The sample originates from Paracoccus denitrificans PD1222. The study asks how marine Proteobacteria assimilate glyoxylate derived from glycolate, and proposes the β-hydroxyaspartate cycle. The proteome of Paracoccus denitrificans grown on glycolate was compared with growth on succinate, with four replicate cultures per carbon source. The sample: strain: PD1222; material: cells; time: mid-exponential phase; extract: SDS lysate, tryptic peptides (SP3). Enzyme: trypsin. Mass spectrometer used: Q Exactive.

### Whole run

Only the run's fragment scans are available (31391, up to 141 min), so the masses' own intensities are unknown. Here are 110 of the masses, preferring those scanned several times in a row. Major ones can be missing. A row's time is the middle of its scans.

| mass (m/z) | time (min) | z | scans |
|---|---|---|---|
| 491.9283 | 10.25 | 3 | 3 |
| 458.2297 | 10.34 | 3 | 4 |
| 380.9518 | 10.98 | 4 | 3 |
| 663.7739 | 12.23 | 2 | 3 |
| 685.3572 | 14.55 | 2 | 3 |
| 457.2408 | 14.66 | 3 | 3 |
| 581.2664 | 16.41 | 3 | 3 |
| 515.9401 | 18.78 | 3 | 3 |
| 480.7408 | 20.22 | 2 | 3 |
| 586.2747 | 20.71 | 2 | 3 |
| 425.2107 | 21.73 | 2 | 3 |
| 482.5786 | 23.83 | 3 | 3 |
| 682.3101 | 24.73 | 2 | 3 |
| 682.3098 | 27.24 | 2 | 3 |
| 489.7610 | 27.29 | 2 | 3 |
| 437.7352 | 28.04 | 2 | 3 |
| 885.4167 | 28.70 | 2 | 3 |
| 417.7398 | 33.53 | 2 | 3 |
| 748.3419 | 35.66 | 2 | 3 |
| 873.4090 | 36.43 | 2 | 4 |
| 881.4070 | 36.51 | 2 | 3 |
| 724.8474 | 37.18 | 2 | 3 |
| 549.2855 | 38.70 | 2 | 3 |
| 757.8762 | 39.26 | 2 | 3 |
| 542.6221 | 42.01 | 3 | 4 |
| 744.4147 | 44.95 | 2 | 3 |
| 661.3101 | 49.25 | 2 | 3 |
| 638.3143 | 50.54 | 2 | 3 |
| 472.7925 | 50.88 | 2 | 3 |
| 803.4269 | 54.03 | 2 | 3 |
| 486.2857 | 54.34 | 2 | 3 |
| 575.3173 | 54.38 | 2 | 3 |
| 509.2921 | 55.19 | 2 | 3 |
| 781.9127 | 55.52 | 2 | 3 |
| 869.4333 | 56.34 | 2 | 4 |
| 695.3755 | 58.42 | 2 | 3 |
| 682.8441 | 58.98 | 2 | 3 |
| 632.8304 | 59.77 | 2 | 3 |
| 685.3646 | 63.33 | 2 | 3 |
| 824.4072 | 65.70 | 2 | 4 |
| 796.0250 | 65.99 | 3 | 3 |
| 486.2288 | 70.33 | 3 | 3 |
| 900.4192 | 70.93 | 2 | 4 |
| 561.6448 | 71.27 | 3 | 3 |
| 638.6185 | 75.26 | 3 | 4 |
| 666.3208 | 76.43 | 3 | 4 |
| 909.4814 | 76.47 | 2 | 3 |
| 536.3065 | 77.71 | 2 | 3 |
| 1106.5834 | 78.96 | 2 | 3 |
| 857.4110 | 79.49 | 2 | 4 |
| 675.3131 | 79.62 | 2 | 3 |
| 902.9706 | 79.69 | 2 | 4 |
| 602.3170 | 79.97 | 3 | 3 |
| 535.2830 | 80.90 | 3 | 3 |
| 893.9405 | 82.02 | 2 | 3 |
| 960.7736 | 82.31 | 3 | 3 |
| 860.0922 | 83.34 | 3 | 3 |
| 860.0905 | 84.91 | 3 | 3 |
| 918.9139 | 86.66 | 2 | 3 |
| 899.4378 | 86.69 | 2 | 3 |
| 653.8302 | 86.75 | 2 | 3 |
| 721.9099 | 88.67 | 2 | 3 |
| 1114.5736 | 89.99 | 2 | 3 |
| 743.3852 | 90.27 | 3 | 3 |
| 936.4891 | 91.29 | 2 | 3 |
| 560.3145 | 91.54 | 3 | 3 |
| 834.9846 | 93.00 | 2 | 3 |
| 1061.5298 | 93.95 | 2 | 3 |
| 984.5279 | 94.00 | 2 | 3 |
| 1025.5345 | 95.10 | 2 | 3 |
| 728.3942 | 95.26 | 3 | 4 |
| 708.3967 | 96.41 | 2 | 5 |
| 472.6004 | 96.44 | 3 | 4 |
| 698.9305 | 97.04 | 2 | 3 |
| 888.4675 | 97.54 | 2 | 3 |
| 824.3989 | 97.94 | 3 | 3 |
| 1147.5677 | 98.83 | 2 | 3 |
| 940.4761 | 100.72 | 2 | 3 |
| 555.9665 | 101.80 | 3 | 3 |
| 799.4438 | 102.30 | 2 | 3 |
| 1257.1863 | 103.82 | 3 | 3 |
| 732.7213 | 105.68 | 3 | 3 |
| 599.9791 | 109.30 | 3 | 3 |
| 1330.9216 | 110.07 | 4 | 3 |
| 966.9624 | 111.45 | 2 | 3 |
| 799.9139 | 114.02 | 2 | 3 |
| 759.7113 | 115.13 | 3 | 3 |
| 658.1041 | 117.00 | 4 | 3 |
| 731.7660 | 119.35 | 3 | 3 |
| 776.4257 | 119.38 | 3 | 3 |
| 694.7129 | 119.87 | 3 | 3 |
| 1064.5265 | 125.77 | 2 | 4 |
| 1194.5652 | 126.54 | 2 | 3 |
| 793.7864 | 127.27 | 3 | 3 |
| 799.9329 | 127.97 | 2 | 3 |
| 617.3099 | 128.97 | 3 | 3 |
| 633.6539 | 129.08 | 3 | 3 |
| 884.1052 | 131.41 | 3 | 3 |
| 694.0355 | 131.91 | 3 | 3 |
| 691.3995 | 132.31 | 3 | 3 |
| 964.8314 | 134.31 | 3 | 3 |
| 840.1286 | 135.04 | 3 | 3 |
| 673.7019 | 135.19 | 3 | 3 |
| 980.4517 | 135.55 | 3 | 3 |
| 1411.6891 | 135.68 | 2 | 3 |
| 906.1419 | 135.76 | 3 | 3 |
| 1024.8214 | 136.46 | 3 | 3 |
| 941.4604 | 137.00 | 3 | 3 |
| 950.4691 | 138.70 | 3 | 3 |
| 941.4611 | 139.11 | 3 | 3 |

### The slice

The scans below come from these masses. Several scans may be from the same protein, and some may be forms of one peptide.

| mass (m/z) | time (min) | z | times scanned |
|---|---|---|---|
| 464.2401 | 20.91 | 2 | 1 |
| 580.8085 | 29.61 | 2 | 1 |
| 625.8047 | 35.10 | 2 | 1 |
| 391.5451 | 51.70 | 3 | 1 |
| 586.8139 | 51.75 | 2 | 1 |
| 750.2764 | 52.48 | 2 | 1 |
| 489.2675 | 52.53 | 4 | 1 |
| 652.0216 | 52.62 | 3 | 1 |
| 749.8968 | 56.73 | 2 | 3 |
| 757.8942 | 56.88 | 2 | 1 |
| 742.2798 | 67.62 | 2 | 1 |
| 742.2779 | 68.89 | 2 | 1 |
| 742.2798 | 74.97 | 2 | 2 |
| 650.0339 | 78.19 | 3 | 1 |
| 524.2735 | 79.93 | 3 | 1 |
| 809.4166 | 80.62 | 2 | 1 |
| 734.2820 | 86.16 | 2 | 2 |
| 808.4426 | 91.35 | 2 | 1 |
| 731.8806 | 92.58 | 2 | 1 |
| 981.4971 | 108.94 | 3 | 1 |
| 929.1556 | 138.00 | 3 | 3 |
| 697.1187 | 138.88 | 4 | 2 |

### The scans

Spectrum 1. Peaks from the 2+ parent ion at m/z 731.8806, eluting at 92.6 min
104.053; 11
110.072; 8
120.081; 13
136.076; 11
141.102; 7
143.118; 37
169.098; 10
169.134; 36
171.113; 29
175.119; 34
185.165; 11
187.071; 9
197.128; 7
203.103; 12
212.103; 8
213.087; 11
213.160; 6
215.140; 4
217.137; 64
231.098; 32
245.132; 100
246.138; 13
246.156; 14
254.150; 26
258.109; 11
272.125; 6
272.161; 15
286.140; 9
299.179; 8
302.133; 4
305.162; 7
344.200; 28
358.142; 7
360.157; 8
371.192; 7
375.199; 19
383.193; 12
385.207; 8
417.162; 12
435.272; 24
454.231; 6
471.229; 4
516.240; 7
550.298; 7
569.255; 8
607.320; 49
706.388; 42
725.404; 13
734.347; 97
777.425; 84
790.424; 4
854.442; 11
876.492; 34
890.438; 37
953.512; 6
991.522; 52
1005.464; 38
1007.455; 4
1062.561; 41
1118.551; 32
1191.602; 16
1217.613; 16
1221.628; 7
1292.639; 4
Ion assignments: 175.12 y(1) +R, 435.27 y(3) +IF, 550.30 y(4) +D, 607.32 y(5) +G, 706.39 y(6) +V, 777.43 y(7) +A, 876.49 y(8) +V, 991.52 y(9) +D, 1062.56 y(10) +A, 1191.60 y(11) +E, 1292.64 y(12) +T, 171.11 b(2) +GL, 272.16 b(3) +T, 305.16 y(2)-NH3, 254.15 b(3)-H2O, 383.19 b(4)-H2O, 454.23 b(5)-H2O, 569.26 b(6)-H2O, 143.12 a(2), 187.07 internal-AD, 197.13 internal-LT-H2O, 203.10 internal-TE-CO, 213.09 internal-TE-H2O, 215.14 internal-LT, 231.10 internal-TE, 272.13 internal-VGD, 286.14 internal-ADV, 302.13 internal-TEA, 385.21 internal-DVAV, 417.16 internal-TEAD, 120.08 F immonium
Peptide: GLTEADVAVGDIFR [high, 99%]

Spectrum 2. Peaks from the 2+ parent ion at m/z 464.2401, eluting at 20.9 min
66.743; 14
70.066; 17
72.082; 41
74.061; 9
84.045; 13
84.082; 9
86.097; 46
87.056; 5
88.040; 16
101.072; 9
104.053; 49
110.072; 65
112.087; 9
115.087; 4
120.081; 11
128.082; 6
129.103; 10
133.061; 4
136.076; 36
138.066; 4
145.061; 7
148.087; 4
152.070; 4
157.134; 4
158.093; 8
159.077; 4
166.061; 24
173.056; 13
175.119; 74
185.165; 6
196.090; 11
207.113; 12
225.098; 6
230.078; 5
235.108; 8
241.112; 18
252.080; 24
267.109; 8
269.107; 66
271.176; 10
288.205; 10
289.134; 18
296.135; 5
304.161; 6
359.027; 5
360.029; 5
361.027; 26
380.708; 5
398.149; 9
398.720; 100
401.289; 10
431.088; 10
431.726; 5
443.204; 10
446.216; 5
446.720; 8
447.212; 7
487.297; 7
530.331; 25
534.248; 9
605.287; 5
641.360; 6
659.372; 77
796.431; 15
Ion assignments: 175.12 y(1) +R, 288.21 y(2) +L, 401.29 y(3) +I, 530.33 y(4) +E, 659.37 y(5) +E, 796.43 y(6) +H, 398.72 y(6)²⁺, 269.11 b(2) +MH, 398.15 b(3) +E, 158.09 y(1)-NH3, 271.18 y(2)-NH3, 641.36 y(5)-H2O, 241.11 a(2), 267.11 internal-HE, 84.05 E-H2O immonium, 86.10 L/I immonium, 104.05 M immonium, 110.07 H immonium, 112.09 R-NH3 immonium
Peptide: MHEEILR [high, 99%]

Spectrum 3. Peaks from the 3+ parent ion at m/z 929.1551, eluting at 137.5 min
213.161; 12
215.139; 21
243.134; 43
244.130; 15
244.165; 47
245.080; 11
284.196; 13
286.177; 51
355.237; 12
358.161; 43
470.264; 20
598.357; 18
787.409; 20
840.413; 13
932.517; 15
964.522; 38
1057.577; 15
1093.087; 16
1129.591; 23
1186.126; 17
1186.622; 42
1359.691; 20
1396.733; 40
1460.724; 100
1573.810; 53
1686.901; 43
Ion assignments: 244.17 y(2) +PK, 470.26 y(4) +PE, 598.36 y(5) +K, 1129.59 y(10), 1359.69 y(12) +TE, 1460.72 y(13) +T, 1573.81 y(14) +I, 787.41 y(14)²⁺, 1686.90 y(15) +L, 964.52 y(18)²⁺ +AGL, 1057.58 y(20)²⁺ +SV, 1093.09 y(21)²⁺ +A, 1186.13 y(23)²⁺ +DA, 286.18 b(3) +TAL, 1396.73 y(13)-CH4SO, 840.41 b(9)-H2O, 215.14 internal-IT, 243.13 internal-LE, 284.20 internal-GLL, 355.24 internal-AGLL, 358.16 internal-LED, 1186.62 y(23)²⁺ iso1
Peptide: TALEDAASVAGLLITTEAM[+15.9949]IAEKPEPK [high, 98%]

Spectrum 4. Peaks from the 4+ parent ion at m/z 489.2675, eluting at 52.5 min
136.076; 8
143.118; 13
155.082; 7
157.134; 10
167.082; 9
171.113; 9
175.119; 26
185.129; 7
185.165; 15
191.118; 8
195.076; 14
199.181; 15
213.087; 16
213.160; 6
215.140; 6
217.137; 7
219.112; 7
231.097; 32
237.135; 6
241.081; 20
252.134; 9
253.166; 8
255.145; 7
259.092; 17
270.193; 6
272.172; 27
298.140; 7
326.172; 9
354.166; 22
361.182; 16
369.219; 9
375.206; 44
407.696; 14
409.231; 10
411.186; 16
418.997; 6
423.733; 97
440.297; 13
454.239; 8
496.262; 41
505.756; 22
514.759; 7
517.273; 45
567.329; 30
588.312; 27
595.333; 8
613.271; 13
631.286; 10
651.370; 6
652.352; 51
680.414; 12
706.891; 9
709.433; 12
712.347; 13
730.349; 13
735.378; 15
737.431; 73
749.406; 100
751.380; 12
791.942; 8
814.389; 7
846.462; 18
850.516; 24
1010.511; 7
Ion assignments: 175.12 y(1) +R, 272.17 y(2) +P, 409.23 y(3) +H, 496.26 y(4) +S, 595.33 y(5) +V, 652.35 y(6) +G, 749.41 y(7) +P, 375.21 y(7)²⁺, 846.46 y(8) +P, 423.73 y(8)²⁺, 706.89 y(13)²⁺, 791.94 y(15)²⁺ +GL, 259.09 b(2) +EE, 255.15 y(2)-NH3, 241.08 b(2)-H2O, 354.17 b(3)-H2O, 411.19 b(4)-H2O, 231.10 a(2), 143.12 internal-LG-CO, 155.08 internal-PG, 171.11 internal-LG, 252.13 internal-PPG, 270.19 internal-LR, 298.14 internal-PAE, 440.30 internal-GLLR, 454.24 internal-RPAE
Peptide: EELGLLRPAEPPGVSHPR [high, 99%]

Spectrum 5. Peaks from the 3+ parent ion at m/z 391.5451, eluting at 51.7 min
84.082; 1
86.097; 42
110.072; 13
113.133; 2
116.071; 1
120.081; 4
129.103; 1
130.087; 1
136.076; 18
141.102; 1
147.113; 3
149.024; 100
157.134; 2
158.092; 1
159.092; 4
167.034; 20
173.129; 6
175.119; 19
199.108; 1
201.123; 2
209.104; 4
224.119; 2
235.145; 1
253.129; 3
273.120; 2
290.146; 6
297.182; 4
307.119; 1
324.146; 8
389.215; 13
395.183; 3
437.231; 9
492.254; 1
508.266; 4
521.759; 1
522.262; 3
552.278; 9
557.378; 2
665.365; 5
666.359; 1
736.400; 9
Ion assignments: 175.12 y(1) +R, 290.15 y(2) +D, 389.22 y(3) +V, 552.28 y(4) +Y, 665.37 y(5) +L, 736.40 y(6) +A, 437.23 b(3) +LWH, 508.27 b(4) +A, 158.09 y(1)-NH3, 273.12 y(2)-NH3, 521.76 y(8)-NH3²⁺, 209.10 internal-HA, 324.15 internal-WH, 395.18 internal-WHA, 86.10 L/I immonium, 110.07 H immonium, 136.08 Y immonium, 159.09 W immonium
Peptide: LWHALYVDR [high, 99%]

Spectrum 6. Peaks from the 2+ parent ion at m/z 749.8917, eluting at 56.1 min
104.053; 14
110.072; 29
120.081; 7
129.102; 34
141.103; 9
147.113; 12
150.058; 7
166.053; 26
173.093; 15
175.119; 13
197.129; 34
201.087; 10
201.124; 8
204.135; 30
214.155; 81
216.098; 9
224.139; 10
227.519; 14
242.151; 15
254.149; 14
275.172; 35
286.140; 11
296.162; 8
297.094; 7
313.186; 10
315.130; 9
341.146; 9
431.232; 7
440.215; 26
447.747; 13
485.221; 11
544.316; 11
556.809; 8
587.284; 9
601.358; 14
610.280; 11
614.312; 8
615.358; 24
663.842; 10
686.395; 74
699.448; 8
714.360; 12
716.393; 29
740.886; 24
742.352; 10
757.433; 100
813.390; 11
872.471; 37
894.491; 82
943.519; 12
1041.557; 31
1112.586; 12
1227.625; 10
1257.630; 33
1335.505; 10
Ion assignments: 175.12 y(1) +R, 431.23 y(5), 544.32 y(6) +L, 615.36 y(7) +A, 686.40 y(8) +A, 757.43 y(9) +A, 894.49 y(10) +H, 447.75 y(10)²⁺, 1041.56 y(11) +F, 1112.59 y(12) +A, 556.81 y(12)²⁺, 1227.63 y(13) +D, 614.31 y(13)²⁺, 663.84 y(14)²⁺ +V, 173.09 b(2) +AT, 742.35 b(7), 813.39 b(8) +A, 254.15 b(3)-H2O, 440.22 b(5)-H2O, 587.28 b(6)-H2O, 714.36 a(7), 740.89 prec-H2O²⁺, 201.12 internal-TV, 286.14 internal-VDA, 110.07 H immonium, 120.08 F immonium
Peptide: ATVDAFHAAALAAGGR [high, 99%]
Likely also present: QIAENAGVDGAVVAGK, charge 2, m/z 749.90; its peaks: 147.11 y(1), 204.14 y(2), 242.15 b(2), 275.17 y(3), 313.19 b(3), 716.39 y(8), 943.52 y(11)

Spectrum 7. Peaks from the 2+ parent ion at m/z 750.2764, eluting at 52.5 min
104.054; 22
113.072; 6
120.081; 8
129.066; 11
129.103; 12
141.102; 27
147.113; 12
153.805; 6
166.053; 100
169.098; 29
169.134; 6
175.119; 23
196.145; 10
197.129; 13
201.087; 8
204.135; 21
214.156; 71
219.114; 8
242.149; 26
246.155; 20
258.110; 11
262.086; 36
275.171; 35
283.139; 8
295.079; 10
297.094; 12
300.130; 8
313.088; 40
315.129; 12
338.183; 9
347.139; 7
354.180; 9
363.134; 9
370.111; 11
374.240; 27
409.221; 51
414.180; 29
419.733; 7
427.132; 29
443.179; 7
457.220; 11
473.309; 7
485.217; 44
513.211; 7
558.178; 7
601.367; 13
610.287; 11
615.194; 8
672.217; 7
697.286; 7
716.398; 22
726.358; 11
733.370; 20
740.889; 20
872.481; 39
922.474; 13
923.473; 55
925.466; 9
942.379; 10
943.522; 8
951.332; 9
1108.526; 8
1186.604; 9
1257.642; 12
Ion assignments: 166.05 y(1) +M[+15.9949], 313.09 y(2) +M[+15.9949], 370.11 y(3) +G, 427.13 y(4) +G, 558.18 y(5) +M, 615.19 y(6) +G, 672.22 y(7) +G, 169.10 b(2) +AP, 354.18 b(5) +AGG, 485.22 b(6) +M, 942.38 b(11), 295.08 y(2)-H2O, 363.13 y(4)-CH4SO, 951.33 y(10)-CH4SO, 141.10 a(2), 457.22 a(6), 262.09 internal-GGM[+15.9949], 283.14 internal-PAGG, 414.18 internal-PAGGM, 104.05 M immonium
Peptide: APAGGMPDMGGMGGM[+15.9949]M[+15.9949] [high, 99%]
Likely also present: QIAENAGVDGAVVAGK, charge 2, m/z 749.90; its peaks: 147.11 y(1), 204.14 y(2), 242.15 b(2), 275.17 y(3), 374.24 y(4), 473.31 y(5), 601.37 y(7), 716.40 y(8), 872.48 y(10), 943.52 y(11), 1186.60 y(13), 1257.64 y(14)

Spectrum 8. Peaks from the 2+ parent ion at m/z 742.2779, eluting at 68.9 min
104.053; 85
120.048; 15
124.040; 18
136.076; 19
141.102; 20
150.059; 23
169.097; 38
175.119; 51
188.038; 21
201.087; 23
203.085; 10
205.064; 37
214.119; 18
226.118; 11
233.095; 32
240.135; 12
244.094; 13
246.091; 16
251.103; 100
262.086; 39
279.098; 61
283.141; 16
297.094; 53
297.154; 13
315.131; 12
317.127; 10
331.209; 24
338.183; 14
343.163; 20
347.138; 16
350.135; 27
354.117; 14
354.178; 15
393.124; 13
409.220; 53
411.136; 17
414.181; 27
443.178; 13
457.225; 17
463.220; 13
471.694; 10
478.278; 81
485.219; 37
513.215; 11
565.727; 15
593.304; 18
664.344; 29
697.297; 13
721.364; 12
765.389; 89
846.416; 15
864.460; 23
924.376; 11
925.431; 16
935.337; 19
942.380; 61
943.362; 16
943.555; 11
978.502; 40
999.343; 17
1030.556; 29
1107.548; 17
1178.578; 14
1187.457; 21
Against scan 7, the neutral mass is about 16.00 Da lighter. Shared peaks include that scan's b(2), b(5), b(6) and b(11). Shifted by that mass: that scan's y(1) to 150.06, y(2) to 297.09, y(3) to 354.12, y(4) to 411.14.
Ion assignments: 150.06 y(1) +M, 297.09 y(2) +M[+15.9949], 354.12 y(3) +G, 411.14 y(4) +G, 999.34 y(10), 169.10 b(2) +AP, 240.14 b(3) +A, 297.15 b(4) +G, 354.18 b(5) +G, 485.22 b(6) +M, 697.30 b(8) +PD, 942.38 b(11) +MGG, 1187.46 b(14) +MGG, 233.10 y(2)-CH4SO, 347.14 y(4)-CH4SO, 393.12 y(4)-H2O, 935.34 y(10)-CH4SO, 924.38 b(11)-H2O, 141.10 a(2), 457.23 a(6), 226.12 internal-PAG, 246.09 internal-GGM, 262.09 internal-GGM[+15.9949], 283.14 internal-PAGG, 317.13 internal-AGGM, 414.18 internal-PAGGM, 104.05 M immonium
Peptide: APAGGMPDMGGMGGM[+15.9949]M [high, 98%]

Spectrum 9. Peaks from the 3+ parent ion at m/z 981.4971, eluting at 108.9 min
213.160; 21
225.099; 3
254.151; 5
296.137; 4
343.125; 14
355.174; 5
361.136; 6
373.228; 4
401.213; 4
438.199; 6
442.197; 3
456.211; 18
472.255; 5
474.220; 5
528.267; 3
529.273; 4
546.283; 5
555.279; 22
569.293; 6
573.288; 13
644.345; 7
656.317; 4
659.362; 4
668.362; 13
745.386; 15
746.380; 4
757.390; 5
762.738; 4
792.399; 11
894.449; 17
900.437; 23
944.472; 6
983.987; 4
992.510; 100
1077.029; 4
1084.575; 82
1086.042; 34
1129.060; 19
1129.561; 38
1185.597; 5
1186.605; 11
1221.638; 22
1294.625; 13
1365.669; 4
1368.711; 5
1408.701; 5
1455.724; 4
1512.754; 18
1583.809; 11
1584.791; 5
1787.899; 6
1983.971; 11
Ion assignments: 644.35 y(6), 745.39 y(7) +T, 1084.58 y(10) +PEL, 1221.64 y(11) +H, 1368.71 y(12) +F, 1455.72 y(13) +S, 1512.75 y(14) +G, 1583.81 y(15) +A, 792.40 y(15)²⁺, 1787.90 y(17) +GF, 894.45 y(17)²⁺, 1983.97 y(19) +PV, 992.51 y(19)²⁺, 1129.06 y(21)²⁺ +SW, 1185.60 y(22)²⁺ +I, 1365.67 y(26)²⁺, 213.16 b(2) +VL, 573.29 b(6), 983.99 y(19)-NH3²⁺, 1077.03 y(20)-NH3²⁺, 555.28 b(6)-H2O, 668.36 b(7)-H2O, 254.15 internal-PVG, 361.14 internal-SDGT, 472.26 internal-PVGFA, 569.29 internal-PELTGA, 1129.56 y(21)²⁺ iso1
Peptide: VLSDGTISWPVGFAGSFHPELTGAQNVR [fairly high, 90%]

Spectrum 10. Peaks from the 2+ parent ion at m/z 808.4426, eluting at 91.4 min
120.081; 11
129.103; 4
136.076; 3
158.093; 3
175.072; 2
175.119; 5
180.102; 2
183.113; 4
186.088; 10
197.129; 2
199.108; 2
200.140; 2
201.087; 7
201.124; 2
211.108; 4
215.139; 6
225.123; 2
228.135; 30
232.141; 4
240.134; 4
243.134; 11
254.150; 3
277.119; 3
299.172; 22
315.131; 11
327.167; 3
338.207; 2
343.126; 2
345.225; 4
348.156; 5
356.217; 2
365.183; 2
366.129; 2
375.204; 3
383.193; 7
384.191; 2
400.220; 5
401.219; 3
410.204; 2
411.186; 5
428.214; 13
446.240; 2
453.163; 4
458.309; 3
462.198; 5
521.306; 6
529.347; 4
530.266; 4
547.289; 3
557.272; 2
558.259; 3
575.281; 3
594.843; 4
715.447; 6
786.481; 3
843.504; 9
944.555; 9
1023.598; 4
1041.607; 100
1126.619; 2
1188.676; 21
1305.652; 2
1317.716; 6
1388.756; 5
Ion assignments: 175.12 y(1) +R, 232.14 y(2) +G, 345.23 y(3) +L, 458.31 y(4) +L, 529.35 y(5) +A, 715.45 y(7) +SV, 786.48 y(8) +A, 843.50 y(9) +G, 944.56 y(10) +T, 1041.61 y(11) +P, 521.31 y(11)²⁺, 1188.68 y(12) +F, 594.84 y(12)²⁺, 1317.72 y(13) +E, 1388.76 y(14) +A, 228.14 b(2) +LN, 299.17 b(3) +A, 428.21 b(4) +E, 575.28 b(5) +F, 158.09 y(1)-NH3, 1023.60 y(11)-H2O, 211.11 b(2)-NH3, 410.20 b(4)-H2O, 411.19 b(4)-NH3, 557.27 b(5)-H2O, 558.26 b(5)-NH3, 200.14 a(2), 400.22 a(4), 547.29 a(5), 186.09 internal-NA, 199.11 internal-PT, 201.09 internal-AE, 277.12 internal-EF, 315.13 internal-NAE, 327.17 internal-PTGA, 348.16 internal-AEF, 462.20 internal-NAEF, 120.08 F immonium
Peptide: LNAEFPTGASVALLGR [high, 99%]

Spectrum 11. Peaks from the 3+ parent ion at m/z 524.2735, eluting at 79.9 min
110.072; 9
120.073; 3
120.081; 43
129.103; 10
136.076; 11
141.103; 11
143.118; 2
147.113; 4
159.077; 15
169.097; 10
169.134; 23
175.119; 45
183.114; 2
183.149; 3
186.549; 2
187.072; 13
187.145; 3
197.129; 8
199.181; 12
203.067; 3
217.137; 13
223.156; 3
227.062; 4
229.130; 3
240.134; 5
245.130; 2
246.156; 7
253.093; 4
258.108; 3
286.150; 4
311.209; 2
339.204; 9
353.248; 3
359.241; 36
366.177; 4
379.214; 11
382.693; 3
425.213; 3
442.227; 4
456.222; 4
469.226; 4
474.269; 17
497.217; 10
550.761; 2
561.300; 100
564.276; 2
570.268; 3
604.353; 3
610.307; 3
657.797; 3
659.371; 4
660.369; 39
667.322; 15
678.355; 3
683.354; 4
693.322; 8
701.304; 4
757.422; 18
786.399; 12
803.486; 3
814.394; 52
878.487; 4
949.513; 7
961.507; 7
Ion assignments: 175.12 y(1) +R, 246.16 y(2) +A, 359.24 y(3) +L, 474.27 y(4) +D, 561.30 y(5) +S, 660.37 y(6) +V, 757.42 y(7) +P, 379.21 y(7)²⁺, 961.51 y(9) +GF, 245.13 b(2) +MI, 497.22 b(4) +DH, 610.31 b(5) +I, 667.32 b(6) +G, 814.39 b(7) +F, 456.22 b(8)²⁺ +P, 229.13 y(2)-NH3, 217.14 a(2), 469.23 a(4), 786.40 a(7), 169.13 internal-PV-CO, 197.13 internal-PV, 203.07 internal-SD, 253.09 internal-DH, 366.18 internal-IDH, 110.07 H immonium, 120.08 F immonium
Peptide: MIDHIGFPVSDLAR [high, 99%]

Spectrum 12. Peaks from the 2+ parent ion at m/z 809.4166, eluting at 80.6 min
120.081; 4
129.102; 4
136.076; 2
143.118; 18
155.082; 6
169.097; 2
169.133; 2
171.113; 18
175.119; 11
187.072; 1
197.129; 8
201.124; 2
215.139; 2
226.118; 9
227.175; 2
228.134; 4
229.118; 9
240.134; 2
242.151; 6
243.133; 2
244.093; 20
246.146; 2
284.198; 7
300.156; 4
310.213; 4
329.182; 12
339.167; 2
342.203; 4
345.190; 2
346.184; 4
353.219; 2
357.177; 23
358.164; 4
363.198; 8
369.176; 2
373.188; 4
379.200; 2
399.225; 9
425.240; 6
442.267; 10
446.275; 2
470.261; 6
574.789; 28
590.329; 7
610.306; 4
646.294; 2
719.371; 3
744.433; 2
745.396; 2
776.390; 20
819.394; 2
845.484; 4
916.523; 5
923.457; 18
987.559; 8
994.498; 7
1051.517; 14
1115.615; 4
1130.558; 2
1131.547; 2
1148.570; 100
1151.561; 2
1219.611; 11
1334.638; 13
Ion assignments: 175.12 y(1) +R, 363.20 y(3) +ST, 590.33 y(5) +NI, 719.37 y(6) +E, 776.39 y(7) +G, 923.46 y(8) +F, 994.50 y(9) +A, 1051.52 y(10) +G, 1148.57 y(11) +P, 574.79 y(11)²⁺, 1219.61 y(12) +A, 610.31 y(12)²⁺, 1334.64 y(13) +D, 171.11 b(2) +GL, 284.20 b(3) +L, 399.23 b(4) +D, 470.26 b(5) +A, 345.19 y(3)-H2O, 1130.56 y(11)-H2O, 1131.55 y(11)-NH3, 143.12 a(2), 442.27 a(5), 155.08 internal-PG, 169.10 internal-AP, 187.07 internal-DA, 201.12 internal-IS, 226.12 internal-APG, 227.18 internal-LL, 228.13 internal-NI, 229.12 internal-LD, 244.09 internal-EN, 300.16 internal-LDA, 339.17 internal-ENI-H2O, 342.20 internal-LLD, 357.18 internal-ENI, 373.19 internal-PGAF, 120.08 F immonium
Peptide: GLLDAPGAFGENISTR [high, 99%]

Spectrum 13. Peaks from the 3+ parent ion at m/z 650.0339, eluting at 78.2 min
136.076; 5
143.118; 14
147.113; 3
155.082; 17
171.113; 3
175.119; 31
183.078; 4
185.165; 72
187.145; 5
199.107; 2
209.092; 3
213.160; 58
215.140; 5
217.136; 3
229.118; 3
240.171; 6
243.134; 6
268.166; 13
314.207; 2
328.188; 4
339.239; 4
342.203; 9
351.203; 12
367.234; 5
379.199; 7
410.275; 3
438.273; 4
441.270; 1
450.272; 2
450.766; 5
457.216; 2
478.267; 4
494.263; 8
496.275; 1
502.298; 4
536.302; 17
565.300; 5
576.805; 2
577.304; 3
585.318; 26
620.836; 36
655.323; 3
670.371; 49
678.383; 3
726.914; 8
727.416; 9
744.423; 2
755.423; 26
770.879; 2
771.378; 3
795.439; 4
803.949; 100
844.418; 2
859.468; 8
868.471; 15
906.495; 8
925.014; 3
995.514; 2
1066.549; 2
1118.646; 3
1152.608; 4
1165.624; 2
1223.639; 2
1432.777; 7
Ion assignments: 175.12 y(1) +R, 502.30 y(4) +LVD, 744.42 y(6) +LE, 450.77 y(7)²⁺ +R, 585.32 y(10)²⁺ +PGD, 620.84 y(11)²⁺ +A, 670.37 y(12)²⁺ +V, 726.91 y(13)²⁺ +I, 755.42 y(14)²⁺ +G, 803.95 y(15)²⁺ +P, 536.30 y(15)³⁺, 868.47 y(16)²⁺ +E, 925.01 y(17)²⁺ +L, 213.16 b(2) +VL, 342.20 b(3) +E, 496.28 b(5) +PG, 1152.61 y(10)-NH3, 576.81 y(10)-NH3²⁺, 1223.64 y(11)-NH3, 795.44 y(15)-NH3²⁺, 859.47 y(16)-H2O²⁺, 478.27 b(5)-H2O, 185.17 a(2), 314.21 a(3), 143.12 internal-GI-CO, 155.08 internal-PG, 171.11 internal-GI, 215.14 internal-LE-CO, 243.13 internal-LE, 268.17 internal-PGI, 328.19 internal-LVD, 367.23 internal-PGIV, 438.27 internal-PGIVA, 577.30 y(10)-NH3²⁺ iso1, 727.42 y(13)²⁺ iso1
Peptide: VLEPGIVAPGDRLELVDR [high, 99%]

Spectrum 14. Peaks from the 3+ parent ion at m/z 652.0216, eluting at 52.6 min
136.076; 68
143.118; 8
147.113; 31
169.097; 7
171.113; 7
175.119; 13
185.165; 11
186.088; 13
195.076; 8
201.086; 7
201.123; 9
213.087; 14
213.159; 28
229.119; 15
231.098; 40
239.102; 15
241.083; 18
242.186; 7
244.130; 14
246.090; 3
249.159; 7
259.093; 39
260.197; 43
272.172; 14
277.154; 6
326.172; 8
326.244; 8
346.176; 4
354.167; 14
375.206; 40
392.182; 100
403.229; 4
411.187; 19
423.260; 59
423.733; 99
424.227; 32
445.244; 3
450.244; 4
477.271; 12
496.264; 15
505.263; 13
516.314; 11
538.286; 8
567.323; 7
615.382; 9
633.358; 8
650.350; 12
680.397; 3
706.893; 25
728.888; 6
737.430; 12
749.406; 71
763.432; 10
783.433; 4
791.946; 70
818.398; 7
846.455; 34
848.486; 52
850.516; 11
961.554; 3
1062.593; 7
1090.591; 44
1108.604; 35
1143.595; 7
Same neutral mass as scan 4, at another charge and at about the same time. Recurring here: that scan's y(2), y(4), y(7), y(7)²⁺, y(8), y(8)²⁺, y(13)²⁺ and y(15)²⁺.
Ion assignments: 175.12 y(1) +R, 272.17 y(2) +P, 496.26 y(4) +SH, 749.41 y(7) +PGV, 375.21 y(7)²⁺, 846.46 y(8) +P, 423.73 y(8)²⁺, 1143.60 y(11) +PAE, 650.35 y(12)²⁺ +R, 706.89 y(13)²⁺ +L, 763.43 y(14)²⁺ +L, 791.95 y(15)²⁺ +G, 848.49 y(16)²⁺ +L, 259.09 b(2) +EE, 1108.60 b(10), 783.43 y(15)-NH3²⁺, 241.08 b(2)-H2O, 354.17 b(3)-H2O, 411.19 b(4)-H2O, 961.55 b(9)-H2O, 1090.59 b(10)-H2O, 231.10 a(2), 143.12 internal-LG-CO, 169.10 internal-PA, 171.11 internal-LG, 201.09 internal-AE, 244.13 internal-GVS
Peptide: EELGLLRPAEPPGVSHPR [high, 99%]

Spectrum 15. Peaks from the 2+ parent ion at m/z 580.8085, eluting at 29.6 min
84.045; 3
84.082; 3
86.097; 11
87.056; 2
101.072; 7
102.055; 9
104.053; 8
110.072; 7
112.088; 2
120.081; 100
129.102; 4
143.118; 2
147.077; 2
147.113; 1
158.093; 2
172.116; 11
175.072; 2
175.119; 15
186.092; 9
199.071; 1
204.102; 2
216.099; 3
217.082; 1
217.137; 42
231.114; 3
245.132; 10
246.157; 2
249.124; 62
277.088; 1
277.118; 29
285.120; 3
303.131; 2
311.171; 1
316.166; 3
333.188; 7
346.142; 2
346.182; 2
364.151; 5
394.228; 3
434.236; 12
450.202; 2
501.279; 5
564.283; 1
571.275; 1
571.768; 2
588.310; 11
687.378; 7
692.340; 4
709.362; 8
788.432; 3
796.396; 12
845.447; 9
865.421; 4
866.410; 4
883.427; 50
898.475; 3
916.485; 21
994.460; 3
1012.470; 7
Ion assignments: 175.12 y(1) +R, 501.28 y(5), 588.31 y(6) +S, 687.38 y(7) +V, 788.43 y(8) +T, 845.45 y(9) +G, 916.49 y(10) +A, 245.13 b(2) +MI, 316.17 b(3) +A, 158.09 y(1)-NH3, 898.48 y(10)-H2O, 217.14 a(2), 86.10 L/I immonium, 104.05 M immonium, 112.09 R-NH3 immonium
Peptide: MIAGTVSPTAGR [high, 98%]
Likely also present: FESSQFTSAR, charge 2, m/z 580.27; its peaks: 246.16 y(2), 277.12 b(2), 333.19 y(3), 364.15 b(3), 434.24 y(4), 709.36 y(6), 796.40 y(7), 883.43 y(8), 1012.47 y(9)

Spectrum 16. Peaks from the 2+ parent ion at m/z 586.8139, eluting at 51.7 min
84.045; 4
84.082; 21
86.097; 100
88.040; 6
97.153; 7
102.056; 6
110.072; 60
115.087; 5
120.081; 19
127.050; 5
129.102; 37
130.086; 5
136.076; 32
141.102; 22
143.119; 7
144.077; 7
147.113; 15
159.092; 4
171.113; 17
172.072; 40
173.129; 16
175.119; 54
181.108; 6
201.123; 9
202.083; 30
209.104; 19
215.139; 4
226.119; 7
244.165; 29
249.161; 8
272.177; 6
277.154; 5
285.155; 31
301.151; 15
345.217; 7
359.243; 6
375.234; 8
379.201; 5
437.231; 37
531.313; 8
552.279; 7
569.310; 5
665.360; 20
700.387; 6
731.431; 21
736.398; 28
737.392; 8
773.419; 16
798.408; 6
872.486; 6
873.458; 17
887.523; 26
The same neutral mass as scan 5, at another charge and at about the same time. The peaks in common include that scan's b(3), y(1), y(4), y(5) and y(6).
Ion assignments: 175.12 y(1) +R, 552.28 y(4) +YVD, 665.36 y(5) +L, 736.40 y(6) +A, 873.46 y(7) +H, 437.23 b(3) +LWH, 272.18 a(2), 181.11 internal-HA-CO, 209.10 internal-HA, 249.16 internal-LY-CO, 277.15 internal-LY, 86.10 L/I immonium, 88.04 D immonium, 110.07 H immonium, 136.08 Y immonium, 159.09 W immonium
Peptide: LWHALYVDR [high, 98%]
Likely also present: NGLGVSIVSTPK, charge 2, m/z 586.34; its peaks: 147.11 y(1), 172.07 b(2), 244.17 y(2), 285.16 b(3), 531.31 y(5), 731.43 y(7), 887.52 y(9)

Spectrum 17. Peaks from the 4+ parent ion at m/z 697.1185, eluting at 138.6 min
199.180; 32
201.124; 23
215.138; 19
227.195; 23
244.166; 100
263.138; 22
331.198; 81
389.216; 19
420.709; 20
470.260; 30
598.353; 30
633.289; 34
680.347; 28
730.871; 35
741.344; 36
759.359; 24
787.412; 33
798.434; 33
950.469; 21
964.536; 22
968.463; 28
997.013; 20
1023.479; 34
The same neutral mass as scan 3, at another charge. The peaks in common include scan 3's y(2), y(4), y(5), y(14)²⁺ and y(18)²⁺.
Ion assignments: 244.17 y(2) +PK, 470.26 y(4) +PE, 598.35 y(5) +K, 798.43 y(7) +AE, 680.35 y(12)²⁺, 730.87 y(13)²⁺ +T, 787.41 y(14)²⁺ +I, 964.54 y(18)²⁺, 759.36 b(8), 741.34 b(8)-H2O, 968.46 b(11)-H2O, 215.14 internal-IT
Peptide: TALEDAASVAGLLITTEAM[+15.9949]IAEKPEPK [fairly high, 90%]

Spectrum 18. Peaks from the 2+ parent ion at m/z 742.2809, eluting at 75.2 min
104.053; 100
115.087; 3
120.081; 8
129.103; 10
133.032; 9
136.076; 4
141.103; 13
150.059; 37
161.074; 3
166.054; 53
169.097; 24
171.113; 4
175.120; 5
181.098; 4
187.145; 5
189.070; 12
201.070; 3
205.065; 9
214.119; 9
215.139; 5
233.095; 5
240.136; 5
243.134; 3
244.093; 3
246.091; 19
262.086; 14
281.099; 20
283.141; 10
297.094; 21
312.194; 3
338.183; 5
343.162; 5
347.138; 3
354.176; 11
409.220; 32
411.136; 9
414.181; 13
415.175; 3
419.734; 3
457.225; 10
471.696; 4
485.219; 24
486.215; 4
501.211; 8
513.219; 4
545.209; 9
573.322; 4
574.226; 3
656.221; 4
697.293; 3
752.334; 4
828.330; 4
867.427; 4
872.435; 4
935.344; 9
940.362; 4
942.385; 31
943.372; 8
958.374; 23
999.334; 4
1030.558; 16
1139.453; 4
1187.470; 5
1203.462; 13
Ion assignments: 150.06 y(1) +M, 297.09 y(2) +M[+15.9949], 411.14 y(4) +GG, 656.22 y(7) +GGM, 999.33 y(10) +PDM, 169.10 b(2) +AP, 240.14 b(3) +A, 354.18 b(5) +GG, 485.22 b(6) +M, 697.29 b(8) +PD, 828.33 b(9) +M, 942.39 b(11) +GG, 1187.47 b(14) +MGG, 233.10 y(2)-CH4SO, 347.14 y(4)-CH4SO, 935.34 y(10)-CH4SO, 141.10 a(2), 457.23 a(6), 161.07 internal-GM-CO, 189.07 internal-GM, 205.07 internal-GM[+15.9949], 246.09 internal-GGM, 262.09 internal-GGM[+15.9949], 283.14 internal-PAGG, 414.18 internal-PAGGM, 104.05 M immonium
Peptide: APAGGMPDMGGMGGM[+15.9949]M [low, 40%] / APAGGMPDMGGMGGMM[+15.9949] [very low, 35%] / APAGGMPDMGGM[+15.9949]GGMM [very low, 20%]
Same sequence; the site is what is uncertain.

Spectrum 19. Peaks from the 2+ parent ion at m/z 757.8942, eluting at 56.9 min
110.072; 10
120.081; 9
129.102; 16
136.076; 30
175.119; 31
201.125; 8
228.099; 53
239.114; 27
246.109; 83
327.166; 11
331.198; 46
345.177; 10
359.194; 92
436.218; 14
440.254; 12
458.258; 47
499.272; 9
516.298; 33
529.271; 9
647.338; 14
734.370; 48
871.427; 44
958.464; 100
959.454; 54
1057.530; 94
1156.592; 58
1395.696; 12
Ion assignments: 175.12 y(1) +R, 516.30 y(4) +PMI, 647.34 y(5) +M, 734.37 y(6) +S, 871.43 y(7) +H, 436.22 y(7)²⁺, 958.46 y(8) +S, 1057.53 y(9) +V, 529.27 y(9)²⁺, 1156.59 y(10) +V, 246.11 b(3) +SSA, 359.19 b(4) +I, 458.26 b(5) +V, 499.27 y(4)-NH3, 228.10 b(3)-H2O, 440.25 b(5)-H2O, 331.20 a(4), 110.07 H immonium
Peptide: SSAIVVSHSMPMIR [high, 99%]

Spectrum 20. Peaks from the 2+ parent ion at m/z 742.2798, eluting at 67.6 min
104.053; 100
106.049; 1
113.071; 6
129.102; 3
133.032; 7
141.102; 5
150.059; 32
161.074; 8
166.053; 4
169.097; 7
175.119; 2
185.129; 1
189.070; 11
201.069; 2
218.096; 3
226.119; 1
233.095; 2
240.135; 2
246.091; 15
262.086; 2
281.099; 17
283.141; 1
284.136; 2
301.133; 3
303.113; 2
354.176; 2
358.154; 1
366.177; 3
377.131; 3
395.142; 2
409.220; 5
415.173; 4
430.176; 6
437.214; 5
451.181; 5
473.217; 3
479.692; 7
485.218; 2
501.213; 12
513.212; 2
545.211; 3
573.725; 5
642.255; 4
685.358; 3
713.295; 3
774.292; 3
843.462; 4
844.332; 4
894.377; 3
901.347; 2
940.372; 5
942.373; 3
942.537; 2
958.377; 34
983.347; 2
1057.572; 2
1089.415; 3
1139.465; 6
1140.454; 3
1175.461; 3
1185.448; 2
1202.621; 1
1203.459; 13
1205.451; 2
Same precursor as scan 8. A modification may sit on another residue here, which would move the fragments between the two sites. The peaks in common include scan 8's b(2), b(3), b(5) and y(1).
Ion assignments: 150.06 y(1) +M, 281.10 y(2) +M, 395.14 y(4) +GG, 983.35 y(10), 169.10 b(2) +AP, 240.14 b(3) +A, 354.18 b(5) +GG, 501.21 b(6) +M[+15.9949], 713.30 b(8) +PD, 844.33 b(9) +M, 901.35 b(10) +G, 958.38 b(11) +G, 1089.42 b(12) +M, 1203.46 b(14) +GG, 377.13 y(4)-H2O, 437.21 b(6)-CH4SO, 894.38 b(11)-CH4SO, 940.37 b(11)-H2O, 1139.47 b(14)-CH4SO, 1185.45 b(14)-H2O, 141.10 a(2), 473.22 a(6), 1175.46 a(14), 161.07 internal-MG-CO, 189.07 internal-MG, 226.12 internal-PAG, 246.09 internal-MGG, 262.09 internal-GGM[+15.9949], 283.14 internal-PAGG, 303.11 internal-GGMG, 430.18 internal-PAGGM[+15.9949], 104.05 M immonium
Peptide: APAGGM[+15.9949]PDMGGMGGMM [high, 98%]

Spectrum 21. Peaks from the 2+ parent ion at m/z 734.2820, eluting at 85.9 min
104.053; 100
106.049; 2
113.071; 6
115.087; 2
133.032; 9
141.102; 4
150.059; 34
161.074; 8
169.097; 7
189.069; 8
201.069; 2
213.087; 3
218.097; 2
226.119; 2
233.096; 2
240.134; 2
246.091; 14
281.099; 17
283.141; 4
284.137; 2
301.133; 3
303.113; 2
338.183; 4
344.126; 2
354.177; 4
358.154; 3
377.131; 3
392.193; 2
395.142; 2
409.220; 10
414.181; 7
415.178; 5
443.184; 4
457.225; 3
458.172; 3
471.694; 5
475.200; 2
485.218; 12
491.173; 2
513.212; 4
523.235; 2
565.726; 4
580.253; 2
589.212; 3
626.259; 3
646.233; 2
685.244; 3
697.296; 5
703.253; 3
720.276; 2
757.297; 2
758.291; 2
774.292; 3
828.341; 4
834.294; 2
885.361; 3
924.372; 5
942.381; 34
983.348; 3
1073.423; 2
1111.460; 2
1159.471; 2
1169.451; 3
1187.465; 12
Compared with scan 8, this peptide measures about 15.99 Da lighter. The peaks in common include scan 8's b(2), b(3), b(5), b(6), b(8), b(11), b(14) and y(1). Moved by the same mass: that scan's y(2) to 281.10, y(4) to 395.14, y(10) to 983.35.
Ion assignments: 150.06 y(1) +M, 281.10 y(2) +M, 395.14 y(4) +GG, 983.35 y(10), 169.10 b(2) +AP, 240.13 b(3) +A, 354.18 b(5) +GG, 485.22 b(6) +M, 697.30 b(8) +PD, 828.34 b(9) +M, 885.36 b(10) +G, 942.38 b(11) +G, 1073.42 b(12) +M, 1187.47 b(14) +GG, 377.13 y(4)-H2O, 924.37 b(11)-H2O, 1169.45 b(14)-H2O, 141.10 a(2), 457.23 a(6), 1159.47 a(14), 161.07 internal-GM-CO, 189.07 internal-GM, 213.09 internal-PD, 226.12 internal-PAG, 246.09 internal-GGM, 283.14 internal-PAGG, 303.11 internal-GGMG, 344.13 internal-MPD, 414.18 internal-PAGGM, 458.17 internal-PDMGG, 589.21 internal-PDMGGM, 104.05 M immonium
Peptide: APAGGMPDMGGMGGMM [high, 98%]

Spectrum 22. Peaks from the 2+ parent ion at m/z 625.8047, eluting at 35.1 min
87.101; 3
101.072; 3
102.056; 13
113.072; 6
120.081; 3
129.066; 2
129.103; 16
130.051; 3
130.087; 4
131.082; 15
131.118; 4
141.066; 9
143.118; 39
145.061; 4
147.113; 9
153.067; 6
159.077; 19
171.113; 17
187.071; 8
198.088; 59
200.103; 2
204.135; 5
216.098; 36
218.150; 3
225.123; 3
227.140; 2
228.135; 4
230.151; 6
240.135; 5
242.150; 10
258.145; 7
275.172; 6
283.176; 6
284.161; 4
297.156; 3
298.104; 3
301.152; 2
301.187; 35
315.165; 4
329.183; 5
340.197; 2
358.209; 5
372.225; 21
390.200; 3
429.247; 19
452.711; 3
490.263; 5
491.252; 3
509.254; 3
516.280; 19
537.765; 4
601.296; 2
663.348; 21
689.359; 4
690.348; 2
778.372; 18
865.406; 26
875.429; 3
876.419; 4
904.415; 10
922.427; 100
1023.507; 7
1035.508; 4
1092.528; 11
Ion assignments: 147.11 y(1) +K, 218.15 y(2) +A, 275.17 y(3) +G, 372.23 y(4) +P, 429.25 y(5) +G, 516.28 y(6) +S, 663.35 y(7) +F, 778.37 y(8) +D, 865.41 y(9) +S, 922.43 y(10) +G, 1035.51 y(11) +L, 1092.53 y(12) +G, 159.08 b(2) +AS, 216.10 b(3) +G, 329.18 b(4) +L, 129.10 y(1)-H2O, 130.09 y(1)-NH3, 258.15 y(3)-NH3, 904.42 y(10)-H2O, 452.71 y(10)-H2O²⁺, 509.25 y(11)-H2O²⁺, 537.77 y(12)-H2O²⁺, 141.07 b(2)-H2O, 198.09 b(3)-H2O, 131.08 a(2), 301.19 a(4), 101.07 internal-GA-CO, 129.07 internal-GA, 143.12 internal-GL-CO, 145.06 internal-SG, 171.11 internal-GL, 228.14 internal-GLG, 315.17 internal-SGLG, 120.08 F immonium
Peptide: ASGLGSDFSGPGAK [high, 99%]

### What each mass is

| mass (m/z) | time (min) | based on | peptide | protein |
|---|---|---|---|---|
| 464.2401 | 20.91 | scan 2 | MHEEILR | ABC transporter related protein (A1BC53) |
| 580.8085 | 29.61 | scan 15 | MIAGTVSPTAGR | ABC transporter related protein (A1BC53) |
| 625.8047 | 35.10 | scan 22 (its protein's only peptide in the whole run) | ASGLGSDFSGPGAK | CDP-alcohol phosphatidyltransferase (A1B674) (rests on one peptide) |
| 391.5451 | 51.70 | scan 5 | LWHALYVDR | MOSC domain containing protein (A1BAH6) |
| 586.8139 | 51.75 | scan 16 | LWHALYVDR | MOSC domain containing protein (A1BAH6) |
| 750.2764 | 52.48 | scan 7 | APAGGMPDMGGMGGM[+15.9949]M[+15.9949] | groEL1 |
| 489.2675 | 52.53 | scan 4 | EELGLLRPAEPPGVSHPR | MOSC domain containing protein (A1BAH6) |
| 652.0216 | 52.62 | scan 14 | EELGLLRPAEPPGVSHPR | MOSC domain containing protein (A1BAH6) |
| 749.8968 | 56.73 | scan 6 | ATVDAFHAAALAAGGR | Glyoxalase/bleomycin resistance protein/dioxygenase (A1B004) |
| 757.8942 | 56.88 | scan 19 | SSAIVVSHSMPMIR | ABC transporter related protein (A1BC53) |
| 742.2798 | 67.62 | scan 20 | APAGGM[+15.9949]PDMGGMGGMM | groEL1 |
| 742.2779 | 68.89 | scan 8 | APAGGMPDMGGMGGM[+15.9949]M | groEL1 |
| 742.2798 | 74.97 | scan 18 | APAGGMPDMGGMGGM[+15.9949]M (site uncertain) | groEL1 |
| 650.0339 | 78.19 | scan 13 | VLEPGIVAPGDRLELVDR | MOSC domain containing protein (A1BAH6) |
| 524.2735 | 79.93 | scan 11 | MIDHIGFPVSDLAR | Glyoxalase/bleomycin resistance protein/dioxygenase (A1B004) |
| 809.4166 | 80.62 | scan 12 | GLLDAPGAFGENISTR | MOSC domain containing protein (A1BAH6) |
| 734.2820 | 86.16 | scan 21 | APAGGMPDMGGMGGMM | groEL1 |
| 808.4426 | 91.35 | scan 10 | LNAEFPTGASVALLGR | ABC transporter related protein (A1BC53) |
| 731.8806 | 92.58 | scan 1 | GLTEADVAVGDIFR | MOSC domain containing protein (A1BAH6) |
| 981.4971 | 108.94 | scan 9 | VLSDGTISWPVGFAGSFHPELTGAQNVR | ABC transporter related protein (A1BC53) |
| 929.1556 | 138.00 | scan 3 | TALEDAASVAGLLITTEAM[+15.9949]IAEKPEPK | groEL1 |
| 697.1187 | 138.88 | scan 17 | TALEDAASVAGLLITTEAM[+15.9949]IAEKPEPK | groEL1 |

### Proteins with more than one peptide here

- Scans 1, 4, 5, 12, 13, 14 and 16: 5 peptides of MOSC domain containing protein (Pden_4456, A1BAH6). These scans cover residues 70-87, 100-129, 172-189 and 199-207 of its 250 residues.
- Scans 2, 9, 10, 15 and 19: 5 peptides of ABC transporter related protein (Pden_5037, A1BC53). These scans cover residues 24-39, 50-89, 172-185 and 211-217 of its 225 residues.
- Scans 3, 7, 8, 17, 18, 20 and 21: 2 peptides of Chaperonin GroEL (groEL1, A1B877). These scans cover residues 503-545 of its 545 residues.
- Scans 6 and 11: 2 peptides of Glyoxalase/bleomycin resistance protein/dioxygenase (Pden_0736, A1B004). These scans cover residues 1-14 and 78-93 of its 130 residues.